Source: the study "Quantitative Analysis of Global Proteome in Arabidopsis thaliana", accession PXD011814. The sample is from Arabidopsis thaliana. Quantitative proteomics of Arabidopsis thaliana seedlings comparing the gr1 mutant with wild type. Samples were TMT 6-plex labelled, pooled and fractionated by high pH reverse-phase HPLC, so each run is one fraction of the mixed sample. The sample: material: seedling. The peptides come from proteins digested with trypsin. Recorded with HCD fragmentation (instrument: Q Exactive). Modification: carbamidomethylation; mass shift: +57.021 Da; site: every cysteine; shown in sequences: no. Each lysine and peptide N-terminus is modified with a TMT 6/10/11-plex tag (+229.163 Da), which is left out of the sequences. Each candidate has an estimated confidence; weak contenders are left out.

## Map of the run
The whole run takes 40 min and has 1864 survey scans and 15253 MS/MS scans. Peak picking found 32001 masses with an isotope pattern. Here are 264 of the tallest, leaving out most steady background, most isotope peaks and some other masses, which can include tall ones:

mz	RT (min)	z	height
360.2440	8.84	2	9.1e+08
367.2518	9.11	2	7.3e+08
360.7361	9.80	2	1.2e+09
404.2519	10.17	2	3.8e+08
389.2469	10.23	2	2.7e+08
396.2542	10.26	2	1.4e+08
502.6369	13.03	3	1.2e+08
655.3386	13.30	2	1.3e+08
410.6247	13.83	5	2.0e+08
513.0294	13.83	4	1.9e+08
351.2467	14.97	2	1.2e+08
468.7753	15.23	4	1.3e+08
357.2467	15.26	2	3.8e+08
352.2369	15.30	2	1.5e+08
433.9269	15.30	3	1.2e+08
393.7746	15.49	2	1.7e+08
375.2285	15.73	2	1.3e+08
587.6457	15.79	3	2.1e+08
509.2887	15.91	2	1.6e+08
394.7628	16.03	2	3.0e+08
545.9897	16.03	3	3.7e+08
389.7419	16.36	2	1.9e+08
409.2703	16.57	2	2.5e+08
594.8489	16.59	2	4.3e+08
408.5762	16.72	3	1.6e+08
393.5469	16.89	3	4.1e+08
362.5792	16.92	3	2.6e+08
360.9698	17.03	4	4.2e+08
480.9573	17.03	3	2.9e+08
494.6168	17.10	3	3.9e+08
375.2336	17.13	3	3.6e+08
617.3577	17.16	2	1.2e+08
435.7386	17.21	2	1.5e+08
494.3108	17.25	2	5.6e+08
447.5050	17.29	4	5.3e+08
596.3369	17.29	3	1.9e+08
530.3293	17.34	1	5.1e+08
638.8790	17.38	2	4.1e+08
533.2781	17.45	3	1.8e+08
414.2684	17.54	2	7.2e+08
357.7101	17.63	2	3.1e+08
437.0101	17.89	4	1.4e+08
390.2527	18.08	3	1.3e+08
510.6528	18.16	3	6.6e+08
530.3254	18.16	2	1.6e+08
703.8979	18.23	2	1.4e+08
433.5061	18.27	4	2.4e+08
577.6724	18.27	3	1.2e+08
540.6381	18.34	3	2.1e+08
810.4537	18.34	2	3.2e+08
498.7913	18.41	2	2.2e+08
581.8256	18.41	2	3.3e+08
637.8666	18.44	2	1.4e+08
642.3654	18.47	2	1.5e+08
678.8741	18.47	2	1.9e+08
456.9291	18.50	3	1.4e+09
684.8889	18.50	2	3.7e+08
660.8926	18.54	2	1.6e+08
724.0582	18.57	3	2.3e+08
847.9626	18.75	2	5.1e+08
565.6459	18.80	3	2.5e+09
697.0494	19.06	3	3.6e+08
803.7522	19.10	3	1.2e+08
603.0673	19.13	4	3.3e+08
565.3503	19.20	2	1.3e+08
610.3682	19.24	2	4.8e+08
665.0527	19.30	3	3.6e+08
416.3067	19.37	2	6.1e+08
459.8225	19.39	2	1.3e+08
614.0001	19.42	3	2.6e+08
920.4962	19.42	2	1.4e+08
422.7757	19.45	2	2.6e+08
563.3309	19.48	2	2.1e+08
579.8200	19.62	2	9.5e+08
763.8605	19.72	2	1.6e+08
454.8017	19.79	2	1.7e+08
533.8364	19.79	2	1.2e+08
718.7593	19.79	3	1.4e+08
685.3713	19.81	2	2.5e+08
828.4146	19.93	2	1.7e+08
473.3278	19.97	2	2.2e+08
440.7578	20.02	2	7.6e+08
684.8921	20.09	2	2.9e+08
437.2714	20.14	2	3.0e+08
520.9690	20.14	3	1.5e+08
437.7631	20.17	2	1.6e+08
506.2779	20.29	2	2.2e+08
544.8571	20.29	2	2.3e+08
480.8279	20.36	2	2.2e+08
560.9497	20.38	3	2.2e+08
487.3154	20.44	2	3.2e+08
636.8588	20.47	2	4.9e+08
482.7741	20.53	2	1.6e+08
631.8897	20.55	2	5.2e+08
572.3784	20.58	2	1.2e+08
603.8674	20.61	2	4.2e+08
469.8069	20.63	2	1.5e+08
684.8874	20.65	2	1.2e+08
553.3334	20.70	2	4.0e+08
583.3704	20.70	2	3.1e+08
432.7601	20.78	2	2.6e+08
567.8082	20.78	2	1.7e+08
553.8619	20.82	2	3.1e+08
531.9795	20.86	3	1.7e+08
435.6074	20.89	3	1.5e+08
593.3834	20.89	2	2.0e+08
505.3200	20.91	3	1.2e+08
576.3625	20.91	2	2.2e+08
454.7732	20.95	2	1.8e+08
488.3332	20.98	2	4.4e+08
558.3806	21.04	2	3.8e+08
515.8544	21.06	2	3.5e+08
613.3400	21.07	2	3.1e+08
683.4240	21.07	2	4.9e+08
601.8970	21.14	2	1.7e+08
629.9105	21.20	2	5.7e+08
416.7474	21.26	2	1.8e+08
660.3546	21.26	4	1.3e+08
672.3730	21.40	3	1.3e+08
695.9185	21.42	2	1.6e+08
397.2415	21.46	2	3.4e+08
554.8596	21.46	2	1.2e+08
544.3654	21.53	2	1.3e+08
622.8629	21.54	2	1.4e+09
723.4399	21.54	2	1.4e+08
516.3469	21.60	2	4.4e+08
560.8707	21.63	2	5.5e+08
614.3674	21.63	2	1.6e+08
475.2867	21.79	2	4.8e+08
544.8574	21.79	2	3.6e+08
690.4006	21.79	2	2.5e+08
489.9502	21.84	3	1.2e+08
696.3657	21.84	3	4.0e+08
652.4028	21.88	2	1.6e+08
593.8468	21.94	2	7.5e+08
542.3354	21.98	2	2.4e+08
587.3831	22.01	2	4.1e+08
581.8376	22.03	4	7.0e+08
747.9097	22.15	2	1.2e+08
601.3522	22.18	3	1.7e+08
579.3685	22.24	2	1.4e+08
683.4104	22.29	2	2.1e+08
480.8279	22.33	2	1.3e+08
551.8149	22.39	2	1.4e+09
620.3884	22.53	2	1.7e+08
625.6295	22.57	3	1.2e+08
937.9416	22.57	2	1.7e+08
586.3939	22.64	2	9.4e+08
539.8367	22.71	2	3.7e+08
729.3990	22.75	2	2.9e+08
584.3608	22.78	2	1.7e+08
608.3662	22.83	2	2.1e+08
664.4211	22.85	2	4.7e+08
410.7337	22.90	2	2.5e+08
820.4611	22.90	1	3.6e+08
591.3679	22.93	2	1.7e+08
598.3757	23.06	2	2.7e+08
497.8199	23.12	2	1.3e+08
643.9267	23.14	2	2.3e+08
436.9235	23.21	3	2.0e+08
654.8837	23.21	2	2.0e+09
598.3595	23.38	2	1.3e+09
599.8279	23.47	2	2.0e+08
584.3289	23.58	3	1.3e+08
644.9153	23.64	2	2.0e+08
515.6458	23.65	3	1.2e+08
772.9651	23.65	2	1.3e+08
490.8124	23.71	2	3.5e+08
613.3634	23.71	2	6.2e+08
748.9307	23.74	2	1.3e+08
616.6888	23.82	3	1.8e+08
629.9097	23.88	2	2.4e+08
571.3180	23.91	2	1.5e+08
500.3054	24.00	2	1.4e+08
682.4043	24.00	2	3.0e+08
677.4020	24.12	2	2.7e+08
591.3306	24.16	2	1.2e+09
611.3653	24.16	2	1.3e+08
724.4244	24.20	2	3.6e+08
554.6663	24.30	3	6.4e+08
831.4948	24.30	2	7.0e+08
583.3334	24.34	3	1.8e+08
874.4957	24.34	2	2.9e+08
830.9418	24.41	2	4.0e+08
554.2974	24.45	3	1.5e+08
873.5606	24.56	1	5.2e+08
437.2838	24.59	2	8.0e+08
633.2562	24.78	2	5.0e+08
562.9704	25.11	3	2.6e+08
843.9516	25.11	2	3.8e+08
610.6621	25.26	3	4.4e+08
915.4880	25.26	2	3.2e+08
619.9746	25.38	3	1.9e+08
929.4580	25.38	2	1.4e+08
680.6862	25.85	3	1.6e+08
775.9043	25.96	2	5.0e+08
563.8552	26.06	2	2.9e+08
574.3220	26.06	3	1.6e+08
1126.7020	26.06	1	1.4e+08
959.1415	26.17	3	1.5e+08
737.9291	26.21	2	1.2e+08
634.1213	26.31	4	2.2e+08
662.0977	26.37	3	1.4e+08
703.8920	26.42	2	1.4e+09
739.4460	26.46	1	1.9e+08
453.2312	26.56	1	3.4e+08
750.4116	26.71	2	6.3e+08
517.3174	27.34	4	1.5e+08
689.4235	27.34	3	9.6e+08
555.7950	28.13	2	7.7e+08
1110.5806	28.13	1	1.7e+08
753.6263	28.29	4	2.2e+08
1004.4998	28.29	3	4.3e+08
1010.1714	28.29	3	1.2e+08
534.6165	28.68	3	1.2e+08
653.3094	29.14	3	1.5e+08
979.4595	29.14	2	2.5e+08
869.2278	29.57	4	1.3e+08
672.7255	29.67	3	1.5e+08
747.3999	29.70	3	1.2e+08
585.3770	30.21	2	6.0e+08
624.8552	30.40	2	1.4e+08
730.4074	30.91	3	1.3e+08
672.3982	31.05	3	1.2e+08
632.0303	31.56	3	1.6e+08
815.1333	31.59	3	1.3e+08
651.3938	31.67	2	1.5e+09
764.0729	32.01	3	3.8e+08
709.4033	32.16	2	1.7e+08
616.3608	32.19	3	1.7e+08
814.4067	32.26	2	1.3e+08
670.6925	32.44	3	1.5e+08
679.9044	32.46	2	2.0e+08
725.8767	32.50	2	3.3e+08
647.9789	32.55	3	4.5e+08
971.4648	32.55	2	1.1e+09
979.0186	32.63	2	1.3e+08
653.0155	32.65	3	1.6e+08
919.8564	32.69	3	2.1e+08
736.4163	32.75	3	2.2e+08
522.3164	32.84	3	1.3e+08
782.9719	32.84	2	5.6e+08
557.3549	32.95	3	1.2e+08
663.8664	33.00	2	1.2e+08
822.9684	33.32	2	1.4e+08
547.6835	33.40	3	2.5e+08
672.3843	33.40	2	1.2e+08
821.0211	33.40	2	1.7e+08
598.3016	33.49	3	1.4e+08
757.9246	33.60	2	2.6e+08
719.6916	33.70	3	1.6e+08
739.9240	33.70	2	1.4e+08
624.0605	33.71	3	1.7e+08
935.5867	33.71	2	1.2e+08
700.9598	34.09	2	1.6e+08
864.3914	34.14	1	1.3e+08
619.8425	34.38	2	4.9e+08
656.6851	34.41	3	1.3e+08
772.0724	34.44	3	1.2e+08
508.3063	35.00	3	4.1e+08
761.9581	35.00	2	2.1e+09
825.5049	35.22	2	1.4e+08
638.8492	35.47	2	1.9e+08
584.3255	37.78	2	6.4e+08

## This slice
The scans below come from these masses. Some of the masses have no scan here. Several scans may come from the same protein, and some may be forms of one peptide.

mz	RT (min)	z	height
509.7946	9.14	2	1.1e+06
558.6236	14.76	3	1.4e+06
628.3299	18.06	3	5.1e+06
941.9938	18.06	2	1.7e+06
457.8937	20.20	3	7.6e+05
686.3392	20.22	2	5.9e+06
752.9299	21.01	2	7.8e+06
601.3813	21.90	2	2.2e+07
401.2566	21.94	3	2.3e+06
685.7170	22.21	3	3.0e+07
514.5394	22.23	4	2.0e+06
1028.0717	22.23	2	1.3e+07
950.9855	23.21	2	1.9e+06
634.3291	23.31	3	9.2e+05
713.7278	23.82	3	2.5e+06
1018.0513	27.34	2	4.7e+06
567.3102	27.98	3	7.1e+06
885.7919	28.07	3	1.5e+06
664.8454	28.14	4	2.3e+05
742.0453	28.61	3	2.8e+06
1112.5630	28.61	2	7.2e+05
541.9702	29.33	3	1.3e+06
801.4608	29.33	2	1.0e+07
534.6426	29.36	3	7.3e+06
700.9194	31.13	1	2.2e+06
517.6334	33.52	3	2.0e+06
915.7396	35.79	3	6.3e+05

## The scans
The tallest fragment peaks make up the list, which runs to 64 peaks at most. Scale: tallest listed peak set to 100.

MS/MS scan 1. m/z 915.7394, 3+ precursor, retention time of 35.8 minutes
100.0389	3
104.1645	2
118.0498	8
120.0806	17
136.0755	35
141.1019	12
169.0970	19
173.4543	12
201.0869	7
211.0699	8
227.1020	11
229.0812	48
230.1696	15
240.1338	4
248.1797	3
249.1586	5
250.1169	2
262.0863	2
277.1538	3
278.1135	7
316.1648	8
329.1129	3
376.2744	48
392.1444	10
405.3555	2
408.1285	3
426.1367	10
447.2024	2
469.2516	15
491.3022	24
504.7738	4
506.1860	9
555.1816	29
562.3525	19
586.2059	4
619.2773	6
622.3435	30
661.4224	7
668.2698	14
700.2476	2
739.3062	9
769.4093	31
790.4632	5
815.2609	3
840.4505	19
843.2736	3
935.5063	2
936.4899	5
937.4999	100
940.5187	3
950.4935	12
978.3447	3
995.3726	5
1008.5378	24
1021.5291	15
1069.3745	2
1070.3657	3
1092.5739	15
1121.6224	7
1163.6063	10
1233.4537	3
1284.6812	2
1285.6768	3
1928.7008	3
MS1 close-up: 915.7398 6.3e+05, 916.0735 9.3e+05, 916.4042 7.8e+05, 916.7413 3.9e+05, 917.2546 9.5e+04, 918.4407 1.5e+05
Leading candidate: not identified

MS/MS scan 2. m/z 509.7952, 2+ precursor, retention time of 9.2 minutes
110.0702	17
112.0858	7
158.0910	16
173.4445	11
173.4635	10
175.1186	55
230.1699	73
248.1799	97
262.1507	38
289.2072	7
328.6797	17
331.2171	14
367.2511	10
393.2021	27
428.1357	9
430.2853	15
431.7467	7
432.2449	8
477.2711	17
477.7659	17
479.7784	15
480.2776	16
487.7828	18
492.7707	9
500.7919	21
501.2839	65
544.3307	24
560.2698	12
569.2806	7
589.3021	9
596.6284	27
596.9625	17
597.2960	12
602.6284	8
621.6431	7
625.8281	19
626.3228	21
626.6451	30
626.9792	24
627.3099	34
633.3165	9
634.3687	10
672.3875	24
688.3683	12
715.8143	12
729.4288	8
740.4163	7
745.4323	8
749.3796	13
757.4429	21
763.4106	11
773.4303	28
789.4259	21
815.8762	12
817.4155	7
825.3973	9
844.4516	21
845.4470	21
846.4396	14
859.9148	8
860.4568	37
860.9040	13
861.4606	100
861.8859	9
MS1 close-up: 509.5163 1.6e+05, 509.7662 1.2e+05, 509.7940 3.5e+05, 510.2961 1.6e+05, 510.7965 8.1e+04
Leading candidate: TVNQTAR
Chance of being right: 98%
Also possible: none
From: Expressed protein (At2g30930, O80858)
Matched peaks:
- 230.1699: cleaved tag
- 501.2839: prec-NH3^2
- 175.1186: y1
- 773.4303: b5
- 672.3875: b4
- 544.3307: b3
- 500.7919: prec-H2O^2
- 158.0910: y1-NH3
- 430.2853: b2
- 331.2171: b1
- 688.3683: y6
- 589.3021: y5
- 112.0858: imm(R-NH3)

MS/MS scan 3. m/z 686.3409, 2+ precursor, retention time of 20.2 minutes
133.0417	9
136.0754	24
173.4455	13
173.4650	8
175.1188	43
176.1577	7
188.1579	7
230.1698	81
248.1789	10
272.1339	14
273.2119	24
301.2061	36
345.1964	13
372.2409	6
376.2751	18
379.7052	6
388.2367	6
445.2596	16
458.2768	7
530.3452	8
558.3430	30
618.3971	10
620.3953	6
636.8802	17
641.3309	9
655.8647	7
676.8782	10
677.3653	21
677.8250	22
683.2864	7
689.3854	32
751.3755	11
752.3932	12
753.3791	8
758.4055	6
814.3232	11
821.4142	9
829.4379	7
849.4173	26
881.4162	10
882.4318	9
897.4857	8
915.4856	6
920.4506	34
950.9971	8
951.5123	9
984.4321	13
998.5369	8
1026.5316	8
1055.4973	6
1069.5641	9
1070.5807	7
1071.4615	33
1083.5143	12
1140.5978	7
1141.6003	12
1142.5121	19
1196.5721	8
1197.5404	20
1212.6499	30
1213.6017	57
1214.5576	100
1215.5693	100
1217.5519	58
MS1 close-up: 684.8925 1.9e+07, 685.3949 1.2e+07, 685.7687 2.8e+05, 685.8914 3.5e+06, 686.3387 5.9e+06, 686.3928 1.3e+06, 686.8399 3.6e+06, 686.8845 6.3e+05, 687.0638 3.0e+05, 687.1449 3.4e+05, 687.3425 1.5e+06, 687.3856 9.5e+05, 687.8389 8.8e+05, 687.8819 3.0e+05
Leading candidate: ASGIMCAYNR
Chance of being right: 99%
Also possible: none
From: Probable beta-D-xylosidase 7 (BXL7, Q9SGZ5)
Matched peaks:
- 230.1698: cleaved tag
- 175.1188: y1
- 301.2061: b1
- 920.4506: b7
- 1071.4615: y9
- 689.3854: b5
- 558.3430: b4
- 849.4173: b6
- 273.2119: a1
- 136.0754: imm(Y)
- 677.8250: prec-NH3^2
- 1197.5404: b9
- 445.2596: b3
- 272.1339: y2-NH3
- 984.4321: y8
- 1083.5143: b8
- 814.3232: y6
- 821.4142: a6
- 133.0417: imm(C(cam))
- 530.3452: a4
- 683.2864: y5
- 388.2367: b2

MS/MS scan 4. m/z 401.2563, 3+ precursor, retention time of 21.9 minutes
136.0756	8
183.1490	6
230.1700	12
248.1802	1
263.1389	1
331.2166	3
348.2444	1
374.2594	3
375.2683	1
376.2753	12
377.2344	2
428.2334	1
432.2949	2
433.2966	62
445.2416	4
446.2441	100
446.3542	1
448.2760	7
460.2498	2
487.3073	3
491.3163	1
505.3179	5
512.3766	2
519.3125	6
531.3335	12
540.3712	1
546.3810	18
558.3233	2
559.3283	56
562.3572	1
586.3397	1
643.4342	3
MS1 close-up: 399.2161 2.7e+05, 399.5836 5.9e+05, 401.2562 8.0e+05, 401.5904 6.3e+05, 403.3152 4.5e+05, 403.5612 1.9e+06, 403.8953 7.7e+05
Leading candidate: TDLPIGK
Chance of being right: 98%
Also possible: none
From: Probable beta-D-xylosidase 7 (BXL7, Q9SGZ5)
Matched peaks:
- 446.2441: b2
- 433.2966: y2
- 559.3283: b3
- 546.3810: y3
- 376.2753: y1
- 531.3335: a3
- 230.1700: cleaved tag
- 331.2166: b1
- 643.4342: y4
- 428.2334: b2-H2O

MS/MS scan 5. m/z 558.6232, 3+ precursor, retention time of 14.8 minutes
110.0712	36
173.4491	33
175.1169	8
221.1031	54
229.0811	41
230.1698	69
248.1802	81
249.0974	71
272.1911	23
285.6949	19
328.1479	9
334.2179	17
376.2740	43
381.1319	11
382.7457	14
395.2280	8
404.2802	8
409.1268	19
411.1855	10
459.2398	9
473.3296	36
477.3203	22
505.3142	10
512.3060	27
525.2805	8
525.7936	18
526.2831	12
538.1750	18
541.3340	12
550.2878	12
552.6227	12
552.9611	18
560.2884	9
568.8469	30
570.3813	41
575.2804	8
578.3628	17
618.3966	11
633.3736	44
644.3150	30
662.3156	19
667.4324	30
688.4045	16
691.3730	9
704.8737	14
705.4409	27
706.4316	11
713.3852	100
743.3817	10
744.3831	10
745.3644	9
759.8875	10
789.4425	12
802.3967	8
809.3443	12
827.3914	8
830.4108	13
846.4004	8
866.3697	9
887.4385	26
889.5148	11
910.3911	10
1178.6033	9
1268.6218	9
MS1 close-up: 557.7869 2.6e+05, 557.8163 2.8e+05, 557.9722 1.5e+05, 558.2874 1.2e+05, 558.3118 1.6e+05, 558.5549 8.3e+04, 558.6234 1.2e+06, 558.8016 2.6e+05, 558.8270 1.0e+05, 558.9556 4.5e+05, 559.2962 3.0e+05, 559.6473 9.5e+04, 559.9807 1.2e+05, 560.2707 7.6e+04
Leading candidate: none found

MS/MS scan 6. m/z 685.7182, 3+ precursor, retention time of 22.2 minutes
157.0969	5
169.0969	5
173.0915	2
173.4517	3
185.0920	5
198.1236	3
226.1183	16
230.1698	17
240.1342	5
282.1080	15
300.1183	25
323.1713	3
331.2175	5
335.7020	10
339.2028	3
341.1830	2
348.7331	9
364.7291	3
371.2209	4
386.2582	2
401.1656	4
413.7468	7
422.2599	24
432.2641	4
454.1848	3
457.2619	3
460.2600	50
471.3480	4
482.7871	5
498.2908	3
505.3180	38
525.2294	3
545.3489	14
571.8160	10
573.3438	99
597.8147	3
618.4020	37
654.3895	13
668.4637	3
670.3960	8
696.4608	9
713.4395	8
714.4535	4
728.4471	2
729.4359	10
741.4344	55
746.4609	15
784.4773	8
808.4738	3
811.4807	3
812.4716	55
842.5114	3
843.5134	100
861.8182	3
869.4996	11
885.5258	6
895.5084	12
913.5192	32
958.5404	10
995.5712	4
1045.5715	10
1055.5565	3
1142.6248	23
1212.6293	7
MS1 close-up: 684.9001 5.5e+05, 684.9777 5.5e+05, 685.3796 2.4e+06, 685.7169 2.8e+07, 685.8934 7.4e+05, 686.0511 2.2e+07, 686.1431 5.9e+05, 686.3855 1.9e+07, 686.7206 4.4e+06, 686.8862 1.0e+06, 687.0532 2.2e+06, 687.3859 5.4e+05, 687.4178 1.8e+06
Leading candidate: TEIPAATPSDPQLKE
Chance of being right: 99%
Also possible: none
From: Probable NADH dehydrogenase [ubiquinone] 1 alpha subcomplex subunit 5, mitochondrial (At5g52840, Q9FLX7)
Matched peaks:
- 843.5134: y5
- 573.3438: b3
- 812.4716: b6
- 741.4344: b5
- 460.2600: b2
- 505.3180: y2
- 618.4020: y3
- 913.5192: b7
- 300.1183: internal PSD
- 422.2599: y5^2
- 1142.6248: y8
- 230.1698: cleaved tag
- 226.1183: internal PQ
- 282.1080: internal PSD-H2O
- 746.4609: y4
- 545.3489: a3
- 895.5084: b7-H2O
- 1045.5715: y7
- 729.4359: y4-NH3
- 958.5404: y6
- 571.8160: y8^2
- 696.4608: internal PQLK
- 784.4773: a6
- 713.4395: a5
- 670.3960: b4
- 1212.6293: b10
- 413.7468: y5-NH3^2
- 885.5258: a7
- 185.0920: internal PS
- 169.0969: internal PA
- 240.1342: internal PAA
- 157.0969: internal PS-CO
- 331.2175: b1
- 432.2641: a2
- 471.3480: internal LK
- 401.1656: internal TPSD
- 339.2028: internal PQL
- 525.2294: internal PSDPQ
- 198.1236: internal PQ-CO
- 364.7291: y4-H2O^2
- 341.1830: internal PAAT
- 728.4471: y4-H2O
- 173.0915: internal AT

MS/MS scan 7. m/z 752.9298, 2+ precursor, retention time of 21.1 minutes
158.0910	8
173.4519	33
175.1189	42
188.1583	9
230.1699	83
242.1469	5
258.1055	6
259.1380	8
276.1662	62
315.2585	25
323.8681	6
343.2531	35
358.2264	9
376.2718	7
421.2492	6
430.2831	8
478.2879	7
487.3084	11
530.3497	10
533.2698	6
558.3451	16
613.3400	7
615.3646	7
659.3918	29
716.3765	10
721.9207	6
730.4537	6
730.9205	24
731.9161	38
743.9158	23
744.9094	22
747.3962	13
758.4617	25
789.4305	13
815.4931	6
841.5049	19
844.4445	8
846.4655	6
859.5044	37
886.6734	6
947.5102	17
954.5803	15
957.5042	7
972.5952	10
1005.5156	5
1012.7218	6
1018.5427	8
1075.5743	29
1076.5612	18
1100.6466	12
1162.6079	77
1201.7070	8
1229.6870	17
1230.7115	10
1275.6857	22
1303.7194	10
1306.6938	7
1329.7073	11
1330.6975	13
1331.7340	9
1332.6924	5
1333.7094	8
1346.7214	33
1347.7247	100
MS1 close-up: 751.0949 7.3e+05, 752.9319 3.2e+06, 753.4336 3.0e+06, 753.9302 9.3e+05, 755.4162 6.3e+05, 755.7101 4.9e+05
Leading candidate: LSGATVTIQETR
Chance of being right: 99%
Also possible: none
From: Flowering locus K homology domain (FLK, Q9SR13)
Matched peaks:
- 230.1699: cleaved tag
- 1162.6079: y11
- 276.1662: y2
- 175.1189: y1
- 859.5044: b7
- 343.2531: b1
- 659.3918: b5
- 1075.5743: y10
- 758.4617: b6
- 315.2585: a1
- 743.9158: prec-H2O^2
- 841.5049: b7-H2O
- 947.5102: y8
- 1229.6870: b10
- 558.3451: b4
- 954.5803: b8-H2O
- 747.3962: y6
- 1100.6466: b9
- 487.3084: b3
- 972.5952: b8
- 530.3497: a4
- 259.1380: y2-NH3
- 1018.5427: y9
- 430.2831: b2
- 158.0910: y1-NH3
- 533.2698: y4
- 846.4655: y7
- 258.1055: internal QE

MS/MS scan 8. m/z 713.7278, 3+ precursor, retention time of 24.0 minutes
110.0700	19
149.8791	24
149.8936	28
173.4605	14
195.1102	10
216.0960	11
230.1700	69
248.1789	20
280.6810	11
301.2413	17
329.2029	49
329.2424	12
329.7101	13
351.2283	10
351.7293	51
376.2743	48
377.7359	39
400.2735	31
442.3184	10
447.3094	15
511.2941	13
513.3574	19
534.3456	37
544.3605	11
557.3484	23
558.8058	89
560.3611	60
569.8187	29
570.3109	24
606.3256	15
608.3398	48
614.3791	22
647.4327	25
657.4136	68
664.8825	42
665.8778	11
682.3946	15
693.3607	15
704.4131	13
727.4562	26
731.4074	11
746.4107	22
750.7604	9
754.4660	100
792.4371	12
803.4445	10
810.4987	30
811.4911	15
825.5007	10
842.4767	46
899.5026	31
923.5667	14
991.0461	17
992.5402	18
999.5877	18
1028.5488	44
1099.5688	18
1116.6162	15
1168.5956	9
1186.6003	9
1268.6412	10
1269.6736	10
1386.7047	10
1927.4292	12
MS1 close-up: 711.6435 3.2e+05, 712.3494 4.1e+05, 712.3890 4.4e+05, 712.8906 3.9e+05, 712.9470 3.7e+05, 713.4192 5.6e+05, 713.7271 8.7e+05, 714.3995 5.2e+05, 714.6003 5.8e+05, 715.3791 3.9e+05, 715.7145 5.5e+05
Leading candidate: IVDGLDGEASQAPPPSK
Chance of being right: 99%
Also possible: none
From: Flowering locus K homology domain (FLK, Q9SR13)
Matched peaks:
- 754.4660: y5
- 230.1700: cleaved tag
- 657.4136: y4
- 560.3611: y3
- 376.2743: y1
- 842.4767: b6
- 1028.5488: b8
- 377.7359: y5^2
- 899.5026: b7
- 727.4562: b5
- 557.3484: b3
- 614.3791: b4
- 1099.5688: b9
- 280.6810: y3^2
- 442.3184: b2
- 825.5007: y6
- 1168.5956: b10-H2O
- 1186.6003: b10

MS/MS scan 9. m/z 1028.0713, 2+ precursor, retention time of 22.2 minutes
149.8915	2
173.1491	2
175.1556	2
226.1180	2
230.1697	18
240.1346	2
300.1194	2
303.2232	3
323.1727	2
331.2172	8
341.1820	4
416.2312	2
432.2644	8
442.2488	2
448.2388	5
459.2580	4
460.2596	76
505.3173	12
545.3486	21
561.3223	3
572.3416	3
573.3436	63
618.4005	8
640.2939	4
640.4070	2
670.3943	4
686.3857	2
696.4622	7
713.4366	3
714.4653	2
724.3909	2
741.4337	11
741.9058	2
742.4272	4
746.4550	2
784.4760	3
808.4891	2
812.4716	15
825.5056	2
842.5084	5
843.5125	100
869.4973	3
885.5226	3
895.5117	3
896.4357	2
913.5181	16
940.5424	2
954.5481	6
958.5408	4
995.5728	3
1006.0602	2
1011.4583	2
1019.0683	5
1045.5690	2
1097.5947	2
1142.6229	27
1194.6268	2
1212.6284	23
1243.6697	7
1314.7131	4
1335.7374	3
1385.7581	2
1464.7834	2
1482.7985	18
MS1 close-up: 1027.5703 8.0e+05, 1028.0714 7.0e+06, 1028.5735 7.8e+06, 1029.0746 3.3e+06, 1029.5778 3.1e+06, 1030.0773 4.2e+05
The same neutral mass as scan 6, at another charge and at about the same time. Recurring here: scan 6's b10, y2, y3, y4, y5, y6, y7 and y8.
Leading candidate: TEIPAATPSDPQLKE
Chance of being right: 99%
Also possible: none
From: Probable NADH dehydrogenase [ubiquinone] 1 alpha subcomplex subunit 5, mitochondrial (At5g52840, Q9FLX7)
Matched peaks:
- 843.5125: y5
- 460.2596: b2
- 573.3436: b3
- 1142.6229: y8
- 1212.6284: b10
- 545.3486: a3
- 230.1697: cleaved tag
- 1482.7985: y12
- 913.5181: b7
- 812.4716: b6
- 505.3173: y2
- 741.4337: b5
- 432.2644: a2
- 618.4005: y3
- 331.2172: b1
- 1243.6697: y9
- 696.4622: internal PQLK
- 954.5481: b14^2
- 1019.0683: prec-H2O^2
- 958.5408: y6
- 670.3943: b4
- 341.1820: internal PAAT
- 1314.7131: y10
- 784.4760: a6
- 895.5117: b7-H2O
- 713.4366: a5
- 303.2232: a1
- 885.5226: a7
- 442.2488: b2-H2O
- 1045.5690: y7
- 1194.6268: b10-H2O
- 741.9058: y12^2
- 240.1346: internal PAA
- 746.4550: y4
- 825.5056: y5-H2O
- 300.1194: internal PSD
- 226.1180: internal PQ
- 1097.5947: b9
- 1464.7834: y12-H2O

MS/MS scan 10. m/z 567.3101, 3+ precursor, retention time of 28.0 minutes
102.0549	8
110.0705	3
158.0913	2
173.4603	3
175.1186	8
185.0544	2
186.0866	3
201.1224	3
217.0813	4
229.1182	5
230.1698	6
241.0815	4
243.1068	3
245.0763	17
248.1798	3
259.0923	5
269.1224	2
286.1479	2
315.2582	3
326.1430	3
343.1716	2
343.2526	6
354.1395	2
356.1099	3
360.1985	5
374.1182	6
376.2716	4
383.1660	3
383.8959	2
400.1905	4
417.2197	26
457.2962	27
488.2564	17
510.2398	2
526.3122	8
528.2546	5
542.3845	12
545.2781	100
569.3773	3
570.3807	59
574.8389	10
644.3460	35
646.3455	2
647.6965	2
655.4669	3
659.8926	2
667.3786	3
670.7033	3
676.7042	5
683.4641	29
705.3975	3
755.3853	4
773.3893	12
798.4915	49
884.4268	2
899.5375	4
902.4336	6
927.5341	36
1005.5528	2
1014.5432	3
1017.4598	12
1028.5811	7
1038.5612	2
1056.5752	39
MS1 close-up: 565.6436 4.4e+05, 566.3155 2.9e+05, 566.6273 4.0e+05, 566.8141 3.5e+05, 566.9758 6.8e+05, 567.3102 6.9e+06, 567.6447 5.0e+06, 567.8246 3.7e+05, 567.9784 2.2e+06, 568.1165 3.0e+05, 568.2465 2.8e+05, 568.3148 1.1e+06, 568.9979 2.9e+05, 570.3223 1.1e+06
Leading candidate: INLLDEEVGAGGQR
Chance of being right: 99%
Also possible: none
From: Protein argonaute 1 (AGO1, O04379)
Matched peaks:
- 545.2781: y6
- 570.3807: b3
- 798.4915: b5
- 1056.5752: b7
- 927.5341: b6
- 644.3460: y7
- 683.4641: b4
- 457.2962: b2
- 417.2197: y4
- 488.2564: y5
- 245.0763: internal DE
- 542.3845: a3
- 1017.4598: y10
- 773.3893: y8
- 175.1186: y1
- 102.0549: imm(E)
- 1028.5811: a7
- 343.2526: b1
- 230.1698: cleaved tag
- 374.1182: internal DEE
- 902.4336: y9
- 528.2546: y6-NH3
- 259.0923: internal EE
- 360.1985: y3
- 229.1182: internal LD
- 241.0815: internal EE-H2O
- 899.5375: a6
- 217.0813: internal DE-CO
- 755.3853: y8-H2O
- 400.1905: y4-NH3
- 356.1099: internal DEE-H2O
- 655.4669: a4
- 243.1068: internal GGQ
- 315.2582: a1
- 186.0866: internal GQ
- 201.1224: internal LD-CO
- 343.1716: y3-NH3
- 286.1479: y2-NH3
- 1038.5612: b7-H2O
- 884.4268: y9-H2O
- 158.0913: y1-NH3

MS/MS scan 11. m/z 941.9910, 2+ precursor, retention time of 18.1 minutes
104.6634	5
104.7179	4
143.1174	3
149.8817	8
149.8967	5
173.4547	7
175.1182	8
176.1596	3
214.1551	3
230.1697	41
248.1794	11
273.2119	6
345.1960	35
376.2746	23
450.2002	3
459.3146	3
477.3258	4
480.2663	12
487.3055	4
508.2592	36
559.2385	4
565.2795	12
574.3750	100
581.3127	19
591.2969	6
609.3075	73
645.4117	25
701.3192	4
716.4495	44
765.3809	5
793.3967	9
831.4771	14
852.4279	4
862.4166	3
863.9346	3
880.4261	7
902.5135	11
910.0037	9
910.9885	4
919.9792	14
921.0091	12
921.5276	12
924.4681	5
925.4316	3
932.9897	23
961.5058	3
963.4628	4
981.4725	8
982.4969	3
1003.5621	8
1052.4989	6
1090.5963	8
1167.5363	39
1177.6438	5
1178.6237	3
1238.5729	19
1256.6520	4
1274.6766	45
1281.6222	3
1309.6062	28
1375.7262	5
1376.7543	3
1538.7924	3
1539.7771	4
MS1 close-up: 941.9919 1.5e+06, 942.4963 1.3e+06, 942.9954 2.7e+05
Leading candidate: DYTPSSTADAAPTK
Chance of being right: 99%
Also possible: none
From: Dihydrolipoyllysine-residue acetyltransferase component 3 of pyruvate dehydrogenase complex, mitochondrial (At1g54220, Q5M729)
Matched peaks:
- 574.3750: y3
- 609.3075: b3
- 1274.6766: y11
- 716.4495: y5
- 230.1697: cleaved tag
- 1167.5363: b9
- 508.2592: b2
- 345.1960: b1
- 1309.6062: b11
- 645.4117: y4
- 932.9897: prec-H2O^2
- 376.2746: y1
- 1238.5729: b10
- 581.3127: a3
- 831.4771: y6
- 480.2663: a2
- 902.5135: y7
- 793.3967: b5
- 1090.5963: y9
- 1003.5621: y8
- 981.4725: b7
- 880.4261: b6
- 1052.4989: b8
- 591.2969: b3-H2O
- 1375.7262: y12
- 852.4279: a6
- 559.2385: internal PSSTAD
- 963.4628: b7-H2O
- 477.3258: y2
- 1538.7924: y13
- 459.3146: y2-H2O
- 1281.6222: a11
- 862.4166: b6-H2O

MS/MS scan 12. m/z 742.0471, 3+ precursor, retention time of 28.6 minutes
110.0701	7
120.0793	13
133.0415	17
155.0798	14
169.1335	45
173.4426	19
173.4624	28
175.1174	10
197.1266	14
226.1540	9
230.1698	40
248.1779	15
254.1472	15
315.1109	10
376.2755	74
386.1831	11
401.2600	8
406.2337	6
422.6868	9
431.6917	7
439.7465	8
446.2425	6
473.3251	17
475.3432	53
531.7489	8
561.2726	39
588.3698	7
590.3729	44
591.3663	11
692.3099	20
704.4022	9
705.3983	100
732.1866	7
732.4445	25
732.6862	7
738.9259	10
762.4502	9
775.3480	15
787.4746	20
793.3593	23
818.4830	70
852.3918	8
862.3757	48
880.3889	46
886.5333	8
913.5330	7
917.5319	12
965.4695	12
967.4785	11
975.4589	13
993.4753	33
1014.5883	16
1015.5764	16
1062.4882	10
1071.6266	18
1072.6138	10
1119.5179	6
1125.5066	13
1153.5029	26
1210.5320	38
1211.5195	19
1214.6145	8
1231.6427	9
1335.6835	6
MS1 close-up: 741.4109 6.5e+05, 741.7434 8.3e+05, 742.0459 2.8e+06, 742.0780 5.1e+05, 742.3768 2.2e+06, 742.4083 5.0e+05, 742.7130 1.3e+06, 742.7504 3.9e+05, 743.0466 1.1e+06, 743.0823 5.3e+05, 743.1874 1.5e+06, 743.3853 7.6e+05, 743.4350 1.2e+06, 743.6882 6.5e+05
Leading candidate: TDDMTSLCGPVIDDVK
Chance of being right: 99%
Also possible: none
From: hypothetical protein (AXX17_At2g31050, A0A178VSG3)
Matched peaks:
- 705.3983: y4
- 376.2755: y1
- 818.4830: y5
- 475.3432: y2
- 862.3757: b6-H2O
- 880.3889: b6
- 169.1335: internal PV-CO
- 590.3729: y3
- 230.1698: cleaved tag
- 561.2726: b3
- 1210.5320: b9
- 993.4753: b7
- 1153.5029: b8
- 793.3593: b5
- 692.3099: b4
- 1071.6266: y8
- 133.0415: imm(C(cam))
- 1014.5883: y7
- 775.3480: b5-H2O
- 155.0798: internal GP
- 197.1266: internal PV
- 1125.5066: a8
- 975.4589: b7-H2O
- 315.1109: internal CGP
- 1231.6427: y9
- 852.3918: a6
- 1214.6145: y9-NH3
- 446.2425: b2

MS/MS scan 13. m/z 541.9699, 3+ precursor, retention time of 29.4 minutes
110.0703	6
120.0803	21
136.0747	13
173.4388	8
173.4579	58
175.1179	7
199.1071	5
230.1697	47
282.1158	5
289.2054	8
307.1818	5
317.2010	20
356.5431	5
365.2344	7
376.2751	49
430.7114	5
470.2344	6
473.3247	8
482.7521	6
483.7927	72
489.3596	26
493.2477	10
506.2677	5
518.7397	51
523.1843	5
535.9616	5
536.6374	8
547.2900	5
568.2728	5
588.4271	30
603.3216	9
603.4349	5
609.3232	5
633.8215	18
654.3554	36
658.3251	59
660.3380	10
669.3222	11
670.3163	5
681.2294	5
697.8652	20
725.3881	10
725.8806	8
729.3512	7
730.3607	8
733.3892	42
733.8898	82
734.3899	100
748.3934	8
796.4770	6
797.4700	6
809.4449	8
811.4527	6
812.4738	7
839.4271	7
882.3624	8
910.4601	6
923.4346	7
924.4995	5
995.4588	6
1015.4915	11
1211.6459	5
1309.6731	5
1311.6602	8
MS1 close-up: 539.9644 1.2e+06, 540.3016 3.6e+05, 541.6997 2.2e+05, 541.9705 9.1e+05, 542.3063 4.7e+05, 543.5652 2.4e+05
Leading candidate: SPEDAVADVLK with a sodium ion in place of a proton (+21.982 Da); the site is not settled
Chance of being right: 90%
Also possible: none
From: Probable beta-D-xylosidase 7 (BXL7, Q9SGZ5)
Matched peaks:
- 483.7927: y7^2
- 658.3251: b4
- 376.2751: y1
- 230.1697: cleaved tag
- 654.3554: y10^2
- 588.4271: y3
- 489.3596: y2
- 317.2010: b1
- 289.2054: a1
- 729.3512: b5
- 796.4770: y5
- 535.9616: prec-H2O^3

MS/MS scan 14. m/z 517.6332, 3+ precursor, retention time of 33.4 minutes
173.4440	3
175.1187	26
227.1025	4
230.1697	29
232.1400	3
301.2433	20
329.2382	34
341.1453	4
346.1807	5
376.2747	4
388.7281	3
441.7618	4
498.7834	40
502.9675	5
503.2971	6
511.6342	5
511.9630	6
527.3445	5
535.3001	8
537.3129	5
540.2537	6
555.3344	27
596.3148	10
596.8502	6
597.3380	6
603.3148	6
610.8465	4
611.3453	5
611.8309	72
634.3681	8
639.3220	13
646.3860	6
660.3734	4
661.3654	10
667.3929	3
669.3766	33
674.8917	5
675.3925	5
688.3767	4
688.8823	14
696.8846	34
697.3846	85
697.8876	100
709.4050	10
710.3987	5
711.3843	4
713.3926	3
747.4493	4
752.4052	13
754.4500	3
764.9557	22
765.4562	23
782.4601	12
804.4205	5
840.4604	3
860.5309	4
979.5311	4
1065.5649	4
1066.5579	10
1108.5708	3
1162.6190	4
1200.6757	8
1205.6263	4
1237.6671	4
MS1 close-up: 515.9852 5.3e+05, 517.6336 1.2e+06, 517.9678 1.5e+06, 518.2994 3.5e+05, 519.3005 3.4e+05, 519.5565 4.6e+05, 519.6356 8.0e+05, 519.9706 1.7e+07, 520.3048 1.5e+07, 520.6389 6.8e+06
Leading candidate: unassigned

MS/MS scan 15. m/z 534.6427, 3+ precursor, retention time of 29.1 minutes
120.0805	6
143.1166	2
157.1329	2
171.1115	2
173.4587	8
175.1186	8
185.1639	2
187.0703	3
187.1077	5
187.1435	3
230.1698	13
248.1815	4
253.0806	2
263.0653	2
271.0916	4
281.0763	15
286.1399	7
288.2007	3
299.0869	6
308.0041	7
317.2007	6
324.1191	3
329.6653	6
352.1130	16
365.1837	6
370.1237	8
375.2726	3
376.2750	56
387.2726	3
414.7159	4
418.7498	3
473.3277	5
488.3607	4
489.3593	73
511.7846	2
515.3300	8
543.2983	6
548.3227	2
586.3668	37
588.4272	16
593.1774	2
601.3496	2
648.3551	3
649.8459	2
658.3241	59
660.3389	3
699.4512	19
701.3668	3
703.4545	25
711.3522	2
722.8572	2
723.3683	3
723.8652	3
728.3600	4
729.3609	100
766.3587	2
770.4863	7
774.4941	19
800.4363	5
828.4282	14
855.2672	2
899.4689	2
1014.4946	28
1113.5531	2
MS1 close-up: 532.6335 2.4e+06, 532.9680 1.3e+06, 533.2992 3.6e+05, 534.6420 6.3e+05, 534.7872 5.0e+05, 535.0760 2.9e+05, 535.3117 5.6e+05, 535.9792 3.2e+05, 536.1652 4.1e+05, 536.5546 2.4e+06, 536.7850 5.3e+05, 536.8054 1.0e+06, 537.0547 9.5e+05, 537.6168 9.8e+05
Compared with scan 13, this peptide measures about 21.98 Da lighter. Shared peaks include scan 13's b1, b4, b5, y1, y2 and y3. Moved by the same mass: that scan's y5 to 774.4941.
Leading candidate: SPEDAVADVLK
Chance of being right: 99%
Also possible: none
From: Probable beta-D-xylosidase 7 (BXL7, Q9SGZ5)
Matched peaks:
- 729.3609: b5
- 489.3593: y2
- 658.3241: b4
- 376.2750: y1
- 1014.4946: b8
- 703.4545: y4
- 774.4941: y5
- 588.4272: y3
- 828.4282: b6
- 230.1698: cleaved tag
- 286.1399: internal DAV
- 317.2007: b1
- 543.2983: b3
- 800.4363: a6
- 187.0703: internal DA
- 701.3668: a5
- 899.4689: b7
- 171.1115: internal AV
- 711.3522: b5-H2O
- 143.1166: internal AV-CO
- 1113.5531: b9

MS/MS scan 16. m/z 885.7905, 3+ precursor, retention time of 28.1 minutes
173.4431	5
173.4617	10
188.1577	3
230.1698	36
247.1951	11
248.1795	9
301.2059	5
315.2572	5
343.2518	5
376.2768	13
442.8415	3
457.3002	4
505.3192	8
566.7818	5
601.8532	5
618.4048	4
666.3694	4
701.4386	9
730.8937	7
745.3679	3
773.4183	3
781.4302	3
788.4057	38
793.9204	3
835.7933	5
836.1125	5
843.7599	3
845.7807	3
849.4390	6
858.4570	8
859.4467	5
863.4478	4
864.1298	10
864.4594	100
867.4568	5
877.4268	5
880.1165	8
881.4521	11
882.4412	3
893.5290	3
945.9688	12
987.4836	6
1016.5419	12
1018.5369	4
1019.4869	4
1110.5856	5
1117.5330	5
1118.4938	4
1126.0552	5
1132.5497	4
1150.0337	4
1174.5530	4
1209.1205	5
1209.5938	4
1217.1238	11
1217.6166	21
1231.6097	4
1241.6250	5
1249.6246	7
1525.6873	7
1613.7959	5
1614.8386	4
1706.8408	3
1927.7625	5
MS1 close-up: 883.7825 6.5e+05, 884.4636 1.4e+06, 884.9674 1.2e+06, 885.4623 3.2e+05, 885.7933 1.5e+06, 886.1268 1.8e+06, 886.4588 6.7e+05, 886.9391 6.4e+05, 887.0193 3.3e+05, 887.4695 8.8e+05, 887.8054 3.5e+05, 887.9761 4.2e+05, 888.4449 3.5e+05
Leading candidate: LNVCKEEEDWEM[+15.9949]IEK
Chance of being right: 99%
Also possible: none
From: Probable NADH dehydrogenase [ubiquinone] 1 alpha subcomplex subunit 5, mitochondrial (At5g52840, Q9FLX7)
Matched peaks:
- 864.4594: prec-CH4SO^3
- 788.4057: b9^2
- 230.1698: cleaved tag
- 376.2768: y1
- 945.9688: b11^2
- 881.4521: b10^2
- 701.4386: y4-CH4SO
- 505.3192: y2
- 880.1165: prec-NH3^3
- 730.8937: b8^2
- 343.2518: b1
- 601.8532: b6^2
- 315.2572: a1
- 1019.4869: b12^2
- 618.4048: y3
- 666.3694: b7^2
- 457.3002: b2

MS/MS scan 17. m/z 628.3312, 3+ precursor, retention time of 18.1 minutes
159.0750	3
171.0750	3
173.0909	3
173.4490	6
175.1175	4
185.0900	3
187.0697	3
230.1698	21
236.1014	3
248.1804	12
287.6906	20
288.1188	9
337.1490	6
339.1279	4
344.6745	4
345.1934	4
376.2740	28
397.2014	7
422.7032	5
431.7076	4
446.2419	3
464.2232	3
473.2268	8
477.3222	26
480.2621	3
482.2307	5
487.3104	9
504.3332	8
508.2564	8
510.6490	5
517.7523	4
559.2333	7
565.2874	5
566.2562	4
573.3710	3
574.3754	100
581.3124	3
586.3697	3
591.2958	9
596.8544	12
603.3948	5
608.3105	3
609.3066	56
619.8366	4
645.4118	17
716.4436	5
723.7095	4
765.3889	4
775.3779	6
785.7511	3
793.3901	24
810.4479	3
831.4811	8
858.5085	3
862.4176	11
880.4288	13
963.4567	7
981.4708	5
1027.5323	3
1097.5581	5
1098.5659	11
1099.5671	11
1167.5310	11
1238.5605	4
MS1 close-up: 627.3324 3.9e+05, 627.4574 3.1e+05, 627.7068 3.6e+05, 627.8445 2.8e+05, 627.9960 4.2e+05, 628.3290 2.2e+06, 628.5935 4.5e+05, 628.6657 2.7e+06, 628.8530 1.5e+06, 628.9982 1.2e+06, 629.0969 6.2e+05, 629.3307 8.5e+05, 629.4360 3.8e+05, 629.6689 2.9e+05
The same neutral mass as scan 11, at another charge and at about the same time. The peaks in common include that scan's b9, b10, y1, y2, y3, y4, y5 and y6.
Leading candidate: DYTPSSTADAAPTK
Chance of being right: 99%
Also possible: none
From: Dihydrolipoyllysine-residue acetyltransferase component 3 of pyruvate dehydrogenase complex, mitochondrial (At1g54220, Q5M729)
Matched peaks:
- 574.3754: y3
- 609.3066: b3
- 376.2740: y1
- 477.3222: y2
- 793.3901: b5
- 230.1698: cleaved tag
- 287.6906: y3^2
- 645.4118: y4
- 880.4288: b6
- 862.4176: b6-H2O
- 1167.5310: b9
- 591.2958: b3-H2O
- 288.1188: internal TAD
- 508.2564: b2
- 831.4811: y6
- 963.4567: b7-H2O
- 559.2333: internal PSSTAD
- 775.3779: b5-H2O
- 716.4436: y5
- 981.4708: b7
- 1238.5605: b10
- 345.1934: b1
- 581.3124: a3
- 187.0697: internal AD
- 173.0909: internal TA
- 185.0900: internal PS
- 480.2621: a2
- 159.0750: internal AD-CO

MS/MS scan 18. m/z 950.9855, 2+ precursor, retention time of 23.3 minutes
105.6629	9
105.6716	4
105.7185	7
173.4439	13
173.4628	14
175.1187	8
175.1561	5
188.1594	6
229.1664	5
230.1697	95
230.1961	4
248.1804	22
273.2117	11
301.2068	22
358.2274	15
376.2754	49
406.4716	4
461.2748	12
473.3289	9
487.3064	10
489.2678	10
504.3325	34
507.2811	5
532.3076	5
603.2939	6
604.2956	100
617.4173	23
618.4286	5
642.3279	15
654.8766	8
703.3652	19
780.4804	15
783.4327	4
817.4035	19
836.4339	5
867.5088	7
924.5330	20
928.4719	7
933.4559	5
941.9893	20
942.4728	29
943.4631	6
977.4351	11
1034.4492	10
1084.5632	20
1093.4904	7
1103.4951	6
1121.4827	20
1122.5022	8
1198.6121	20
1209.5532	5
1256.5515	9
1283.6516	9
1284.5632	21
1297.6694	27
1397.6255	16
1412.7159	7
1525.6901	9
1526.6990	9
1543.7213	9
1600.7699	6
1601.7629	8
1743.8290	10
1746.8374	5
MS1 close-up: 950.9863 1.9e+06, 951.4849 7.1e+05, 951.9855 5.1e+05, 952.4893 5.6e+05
Leading candidate: AGMDVNCGSYLQK
Chance of being right: 99%
Also possible: none
From: Probable beta-D-xylosidase 7 (BXL7, Q9SGZ5)
Matched peaks:
- 604.2956: b4
- 230.1697: cleaved tag
- 376.2754: y1
- 504.3325: y2
- 942.4728: prec-NH3^2
- 1297.6694: y9
- 617.4173: y3
- 301.2068: b1
- 1284.5632: b10
- 1121.4827: b9
- 1198.6121: y8
- 941.9893: prec-H2O^2
- 924.5330: y6
- 1084.5632: y7
- 817.4035: b6
- 703.3652: b5
- 1397.6255: b11
- 358.2274: b2
- 780.4804: y4
- 461.2748: a3
- 273.2117: a1
- 977.4351: b7
- 489.2678: b3
- 487.3064: y2-NH3
- 1034.4492: b8
- 1526.6990: y11-NH3
- 1525.6901: b12
- 1256.5515: a10
- 1543.7213: y11
- 1601.7629: y12+i
- 1412.7159: y10
- 867.5088: y5
- 1093.4904: a9
- 1600.7699: y12

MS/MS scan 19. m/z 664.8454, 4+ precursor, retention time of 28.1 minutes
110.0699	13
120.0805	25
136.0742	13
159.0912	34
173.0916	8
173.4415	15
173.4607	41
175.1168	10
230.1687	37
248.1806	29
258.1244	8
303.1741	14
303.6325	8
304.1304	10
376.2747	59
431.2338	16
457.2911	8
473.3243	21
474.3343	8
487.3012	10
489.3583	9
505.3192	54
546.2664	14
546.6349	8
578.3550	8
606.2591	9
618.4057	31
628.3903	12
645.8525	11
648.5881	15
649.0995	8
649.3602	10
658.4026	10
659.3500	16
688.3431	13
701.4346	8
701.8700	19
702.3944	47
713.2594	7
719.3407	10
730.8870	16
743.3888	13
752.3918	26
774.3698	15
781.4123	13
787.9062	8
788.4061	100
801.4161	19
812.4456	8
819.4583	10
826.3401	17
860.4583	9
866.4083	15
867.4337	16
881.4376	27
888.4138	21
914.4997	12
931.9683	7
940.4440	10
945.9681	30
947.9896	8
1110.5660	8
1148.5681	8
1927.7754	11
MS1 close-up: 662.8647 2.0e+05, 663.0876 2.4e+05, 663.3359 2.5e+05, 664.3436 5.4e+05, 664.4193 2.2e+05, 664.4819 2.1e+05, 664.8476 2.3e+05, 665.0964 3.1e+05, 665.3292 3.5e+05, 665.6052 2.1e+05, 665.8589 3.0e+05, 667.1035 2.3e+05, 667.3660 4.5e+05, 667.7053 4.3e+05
Leading candidate: LNVCKEEEDWEM[+15.9949]IEK selected as M+1
Chance of being right: 98%
Also possible: none
From: Probable NADH dehydrogenase [ubiquinone] 1 alpha subcomplex subunit 5, mitochondrial (At5g52840, Q9FLX7)
Matched peaks:
- 788.4061: b9^2
- 376.2747: y1
- 505.3192: y2
- 230.1687: cleaved tag
- 159.0912: imm(W)
- 618.4057: y3
- 945.9681: b11^2
- 881.4376: b10^2
- 730.8870: b8^2
- 487.3012: y2-H2O
- 701.4346: y4-CH4SO
- 457.2911: b2
- 1148.5681: y14-NH3^2

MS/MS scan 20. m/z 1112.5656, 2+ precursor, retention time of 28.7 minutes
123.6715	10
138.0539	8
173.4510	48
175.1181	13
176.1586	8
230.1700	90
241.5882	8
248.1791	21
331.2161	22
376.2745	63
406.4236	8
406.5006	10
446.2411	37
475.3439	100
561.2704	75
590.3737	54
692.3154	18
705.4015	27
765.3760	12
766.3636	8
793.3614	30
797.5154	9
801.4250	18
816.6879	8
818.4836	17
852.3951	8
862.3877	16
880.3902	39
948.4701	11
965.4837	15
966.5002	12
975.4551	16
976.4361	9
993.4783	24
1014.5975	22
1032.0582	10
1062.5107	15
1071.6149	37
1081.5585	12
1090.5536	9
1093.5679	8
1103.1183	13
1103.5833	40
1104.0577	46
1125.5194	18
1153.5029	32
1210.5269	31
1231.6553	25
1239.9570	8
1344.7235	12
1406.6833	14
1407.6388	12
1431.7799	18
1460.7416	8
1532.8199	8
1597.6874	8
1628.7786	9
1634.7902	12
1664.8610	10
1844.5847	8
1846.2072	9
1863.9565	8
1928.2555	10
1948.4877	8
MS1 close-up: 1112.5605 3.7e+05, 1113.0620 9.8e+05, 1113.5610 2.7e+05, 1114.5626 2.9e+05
Same neutral mass as scan 12, at another charge and at about the same time. Shared peaks include that scan's y1, y2, y3, y4, y5, y7, y8 and y9.
Leading candidate: TDDMTSLCGPVIDDVK
Chance of being right: 99%
Also possible: none
From: hypothetical protein (AXX17_At2g31050, A0A178VSG3)
Matched peaks:
- 475.3439: y2
- 230.1700: cleaved tag
- 561.2704: b3
- 376.2745: y1
- 590.3737: y3
- 1104.0577: prec-NH3^2
- 880.3902: b6
- 446.2411: b2
- 1071.6149: y8
- 1153.5029: b8
- 1210.5269: b9
- 793.3614: b5
- 705.4015: y4
- 1231.6553: y9
- 993.4783: b7
- 1014.5975: y7
- 331.2161: b1
- 692.3154: b4
- 1431.7799: y11
- 818.4836: y5
- 975.4551: b7-H2O
- 862.3877: b6-H2O
- 965.4837: a7
- 1344.7235: y10
- 1532.8199: y12
- 852.3951: a6

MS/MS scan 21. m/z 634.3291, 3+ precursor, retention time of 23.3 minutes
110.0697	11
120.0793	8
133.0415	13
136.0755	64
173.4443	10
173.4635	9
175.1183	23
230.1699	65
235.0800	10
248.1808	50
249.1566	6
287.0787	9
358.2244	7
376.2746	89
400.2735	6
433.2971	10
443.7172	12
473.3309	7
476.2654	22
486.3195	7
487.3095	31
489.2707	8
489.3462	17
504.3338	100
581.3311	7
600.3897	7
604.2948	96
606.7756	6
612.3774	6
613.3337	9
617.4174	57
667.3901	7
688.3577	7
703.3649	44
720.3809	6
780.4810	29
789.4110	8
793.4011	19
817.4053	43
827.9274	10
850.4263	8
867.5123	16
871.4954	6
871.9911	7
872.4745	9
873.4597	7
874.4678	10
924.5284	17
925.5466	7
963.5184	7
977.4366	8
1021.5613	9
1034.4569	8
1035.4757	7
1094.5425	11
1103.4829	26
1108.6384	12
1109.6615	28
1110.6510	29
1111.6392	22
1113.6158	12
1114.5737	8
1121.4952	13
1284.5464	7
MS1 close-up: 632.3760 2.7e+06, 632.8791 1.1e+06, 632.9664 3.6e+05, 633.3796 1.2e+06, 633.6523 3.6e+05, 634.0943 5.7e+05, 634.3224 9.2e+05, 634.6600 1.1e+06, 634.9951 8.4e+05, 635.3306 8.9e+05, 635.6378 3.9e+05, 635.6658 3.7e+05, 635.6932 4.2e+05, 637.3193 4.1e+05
The same neutral mass as scan 18, in a different charge state and at about the same time. Shared peaks include that scan's b9, b10, y1, y2, y3, y4, y5 and y6.
Leading candidate: AGMDVNCGSYLQK
Chance of being right: 99%
Also possible: none
From: Probable beta-D-xylosidase 7 (BXL7, Q9SGZ5)
Matched peaks:
- 504.3338: y2
- 604.2948: b4
- 376.2746: y1
- 230.1699: cleaved tag
- 136.0755: imm(Y)
- 617.4174: y3
- 703.3649: b5
- 817.4053: b6
- 487.3095: y2-NH3
- 780.4810: y4
- 1103.4829: b9-H2O
- 924.5284: y6
- 867.5123: y5
- 133.0415: imm(C(cam))
- 1121.4952: b9
- 489.2707: b3
- 1034.4569: b8
- 977.4366: b7
- 789.4110: a6
- 600.3897: y3-NH3
- 486.3195: y2-H2O
- 1284.5464: b10
- 358.2244: b2

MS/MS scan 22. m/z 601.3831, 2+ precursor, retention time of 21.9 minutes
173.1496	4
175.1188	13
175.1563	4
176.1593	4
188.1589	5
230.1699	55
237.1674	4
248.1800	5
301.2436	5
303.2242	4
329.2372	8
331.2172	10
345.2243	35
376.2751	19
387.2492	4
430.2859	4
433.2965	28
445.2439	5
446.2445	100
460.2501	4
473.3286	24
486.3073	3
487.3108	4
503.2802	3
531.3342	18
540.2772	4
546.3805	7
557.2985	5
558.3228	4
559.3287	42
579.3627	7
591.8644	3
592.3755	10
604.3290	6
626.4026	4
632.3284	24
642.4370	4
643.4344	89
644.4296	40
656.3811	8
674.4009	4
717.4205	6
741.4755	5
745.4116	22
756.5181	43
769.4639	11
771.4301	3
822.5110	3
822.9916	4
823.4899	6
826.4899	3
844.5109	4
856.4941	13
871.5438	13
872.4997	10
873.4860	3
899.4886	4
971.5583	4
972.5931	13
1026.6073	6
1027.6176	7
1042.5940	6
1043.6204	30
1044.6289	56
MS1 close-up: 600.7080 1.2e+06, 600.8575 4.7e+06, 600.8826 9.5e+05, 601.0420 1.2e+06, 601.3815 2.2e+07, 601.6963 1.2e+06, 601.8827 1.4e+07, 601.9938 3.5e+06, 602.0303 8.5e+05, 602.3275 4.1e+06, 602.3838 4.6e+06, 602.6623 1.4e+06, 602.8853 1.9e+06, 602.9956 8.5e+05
The same neutral mass as scan 4, at another charge and at about the same time. Recurring here: that scan's b1, b2, b3, y1, y2, y3 and y4.
Leading candidate: TDLPIGK
Chance of being right: 99%
Also possible: none
From: Probable beta-D-xylosidase 7 (BXL7, Q9SGZ5)
Matched peaks:
- 446.2445: b2
- 643.4344: y4
- 230.1699: cleaved tag
- 756.5181: y5
- 559.3287: b3
- 433.2965: y2
- 376.2751: y1
- 531.3342: a3
- 871.5438: y6
- 769.4639: b5
- 331.2172: b1
- 592.3755: prec-H2O^2
- 656.3811: b4
- 546.3805: y3
- 303.2242: a1
- 626.4026: y4-NH3
- 826.4899: b6

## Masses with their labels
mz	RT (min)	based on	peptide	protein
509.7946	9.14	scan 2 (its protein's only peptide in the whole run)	TVNQTAR	Expressed protein (O80858) (rests on one peptide)
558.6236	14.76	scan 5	unassigned	-
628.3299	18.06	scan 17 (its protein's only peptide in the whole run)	DYTPSSTADAAPTK	At1g54220 (rests on one peptide)
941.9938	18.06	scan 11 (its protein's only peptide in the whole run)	DYTPSSTADAAPTK	At1g54220 (rests on one peptide)
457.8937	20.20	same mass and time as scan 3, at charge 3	ASGIMCAYNR	BXL7
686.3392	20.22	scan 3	ASGIMCAYNR	BXL7
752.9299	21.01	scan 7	LSGATVTIQETR	FLK
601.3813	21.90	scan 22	TDLPIGK	BXL7
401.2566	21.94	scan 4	TDLPIGK	BXL7
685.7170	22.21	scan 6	TEIPAATPSDPQLKE	At5g52840
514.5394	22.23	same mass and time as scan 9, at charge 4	TEIPAATPSDPQLKE	At5g52840
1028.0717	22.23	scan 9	TEIPAATPSDPQLKE	At5g52840
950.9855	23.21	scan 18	AGMDVNCGSYLQK	BXL7
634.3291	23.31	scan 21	AGMDVNCGSYLQK	BXL7
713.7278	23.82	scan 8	IVDGLDGEASQAPPPSK	FLK
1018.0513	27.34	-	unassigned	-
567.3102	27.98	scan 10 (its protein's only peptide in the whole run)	INLLDEEVGAGGQR	AGO1 (rests on one peptide)
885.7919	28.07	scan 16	LNVCKEEEDWEM[+15.9949]IEK	At5g52840
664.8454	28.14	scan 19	LNVCKEEEDWEM[+15.9949]IEK selected as M+1	At5g52840
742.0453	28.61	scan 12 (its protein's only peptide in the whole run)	TDDMTSLCGPVIDDVK	hypothetical protein (A0A178VSG3) (rests on one peptide)
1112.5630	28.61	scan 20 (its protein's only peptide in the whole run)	TDDMTSLCGPVIDDVK	hypothetical protein (A0A178VSG3) (rests on one peptide)
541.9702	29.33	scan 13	SPEDAVADVLK with a sodium ion in place of a proton (+21.982 Da) (unlocalised)	BXL7
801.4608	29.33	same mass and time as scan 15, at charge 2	SPEDAVADVLK	BXL7
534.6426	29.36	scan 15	SPEDAVADVLK	BXL7
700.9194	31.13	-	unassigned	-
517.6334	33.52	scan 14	unassigned	-
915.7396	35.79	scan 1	unassigned	-

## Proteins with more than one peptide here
- Scans 3, 4, 13, 15, 18, 21 and 22: 4 peptides of Probable beta-D-xylosidase 7 (BXL7, Q9SGZ5). These scans cover residues 41-47, 253-262 and 308-331 of its 767 residues.
- Scans 6, 9, 16 and 19: 2 peptides of Probable NADH dehydrogenase [ubiquinone] 1 alpha subcomplex subunit 5, mitochondrial (At5g52840, Q9FLX7). These scans cover residues 65-79 and 155-169 of its 169 residues.
- Scans 7 and 8: 2 peptides of Flowering locus K homology domain (FLK, Q9SR13). These scans cover residues 260-276 and 486-497 of its 577 residues.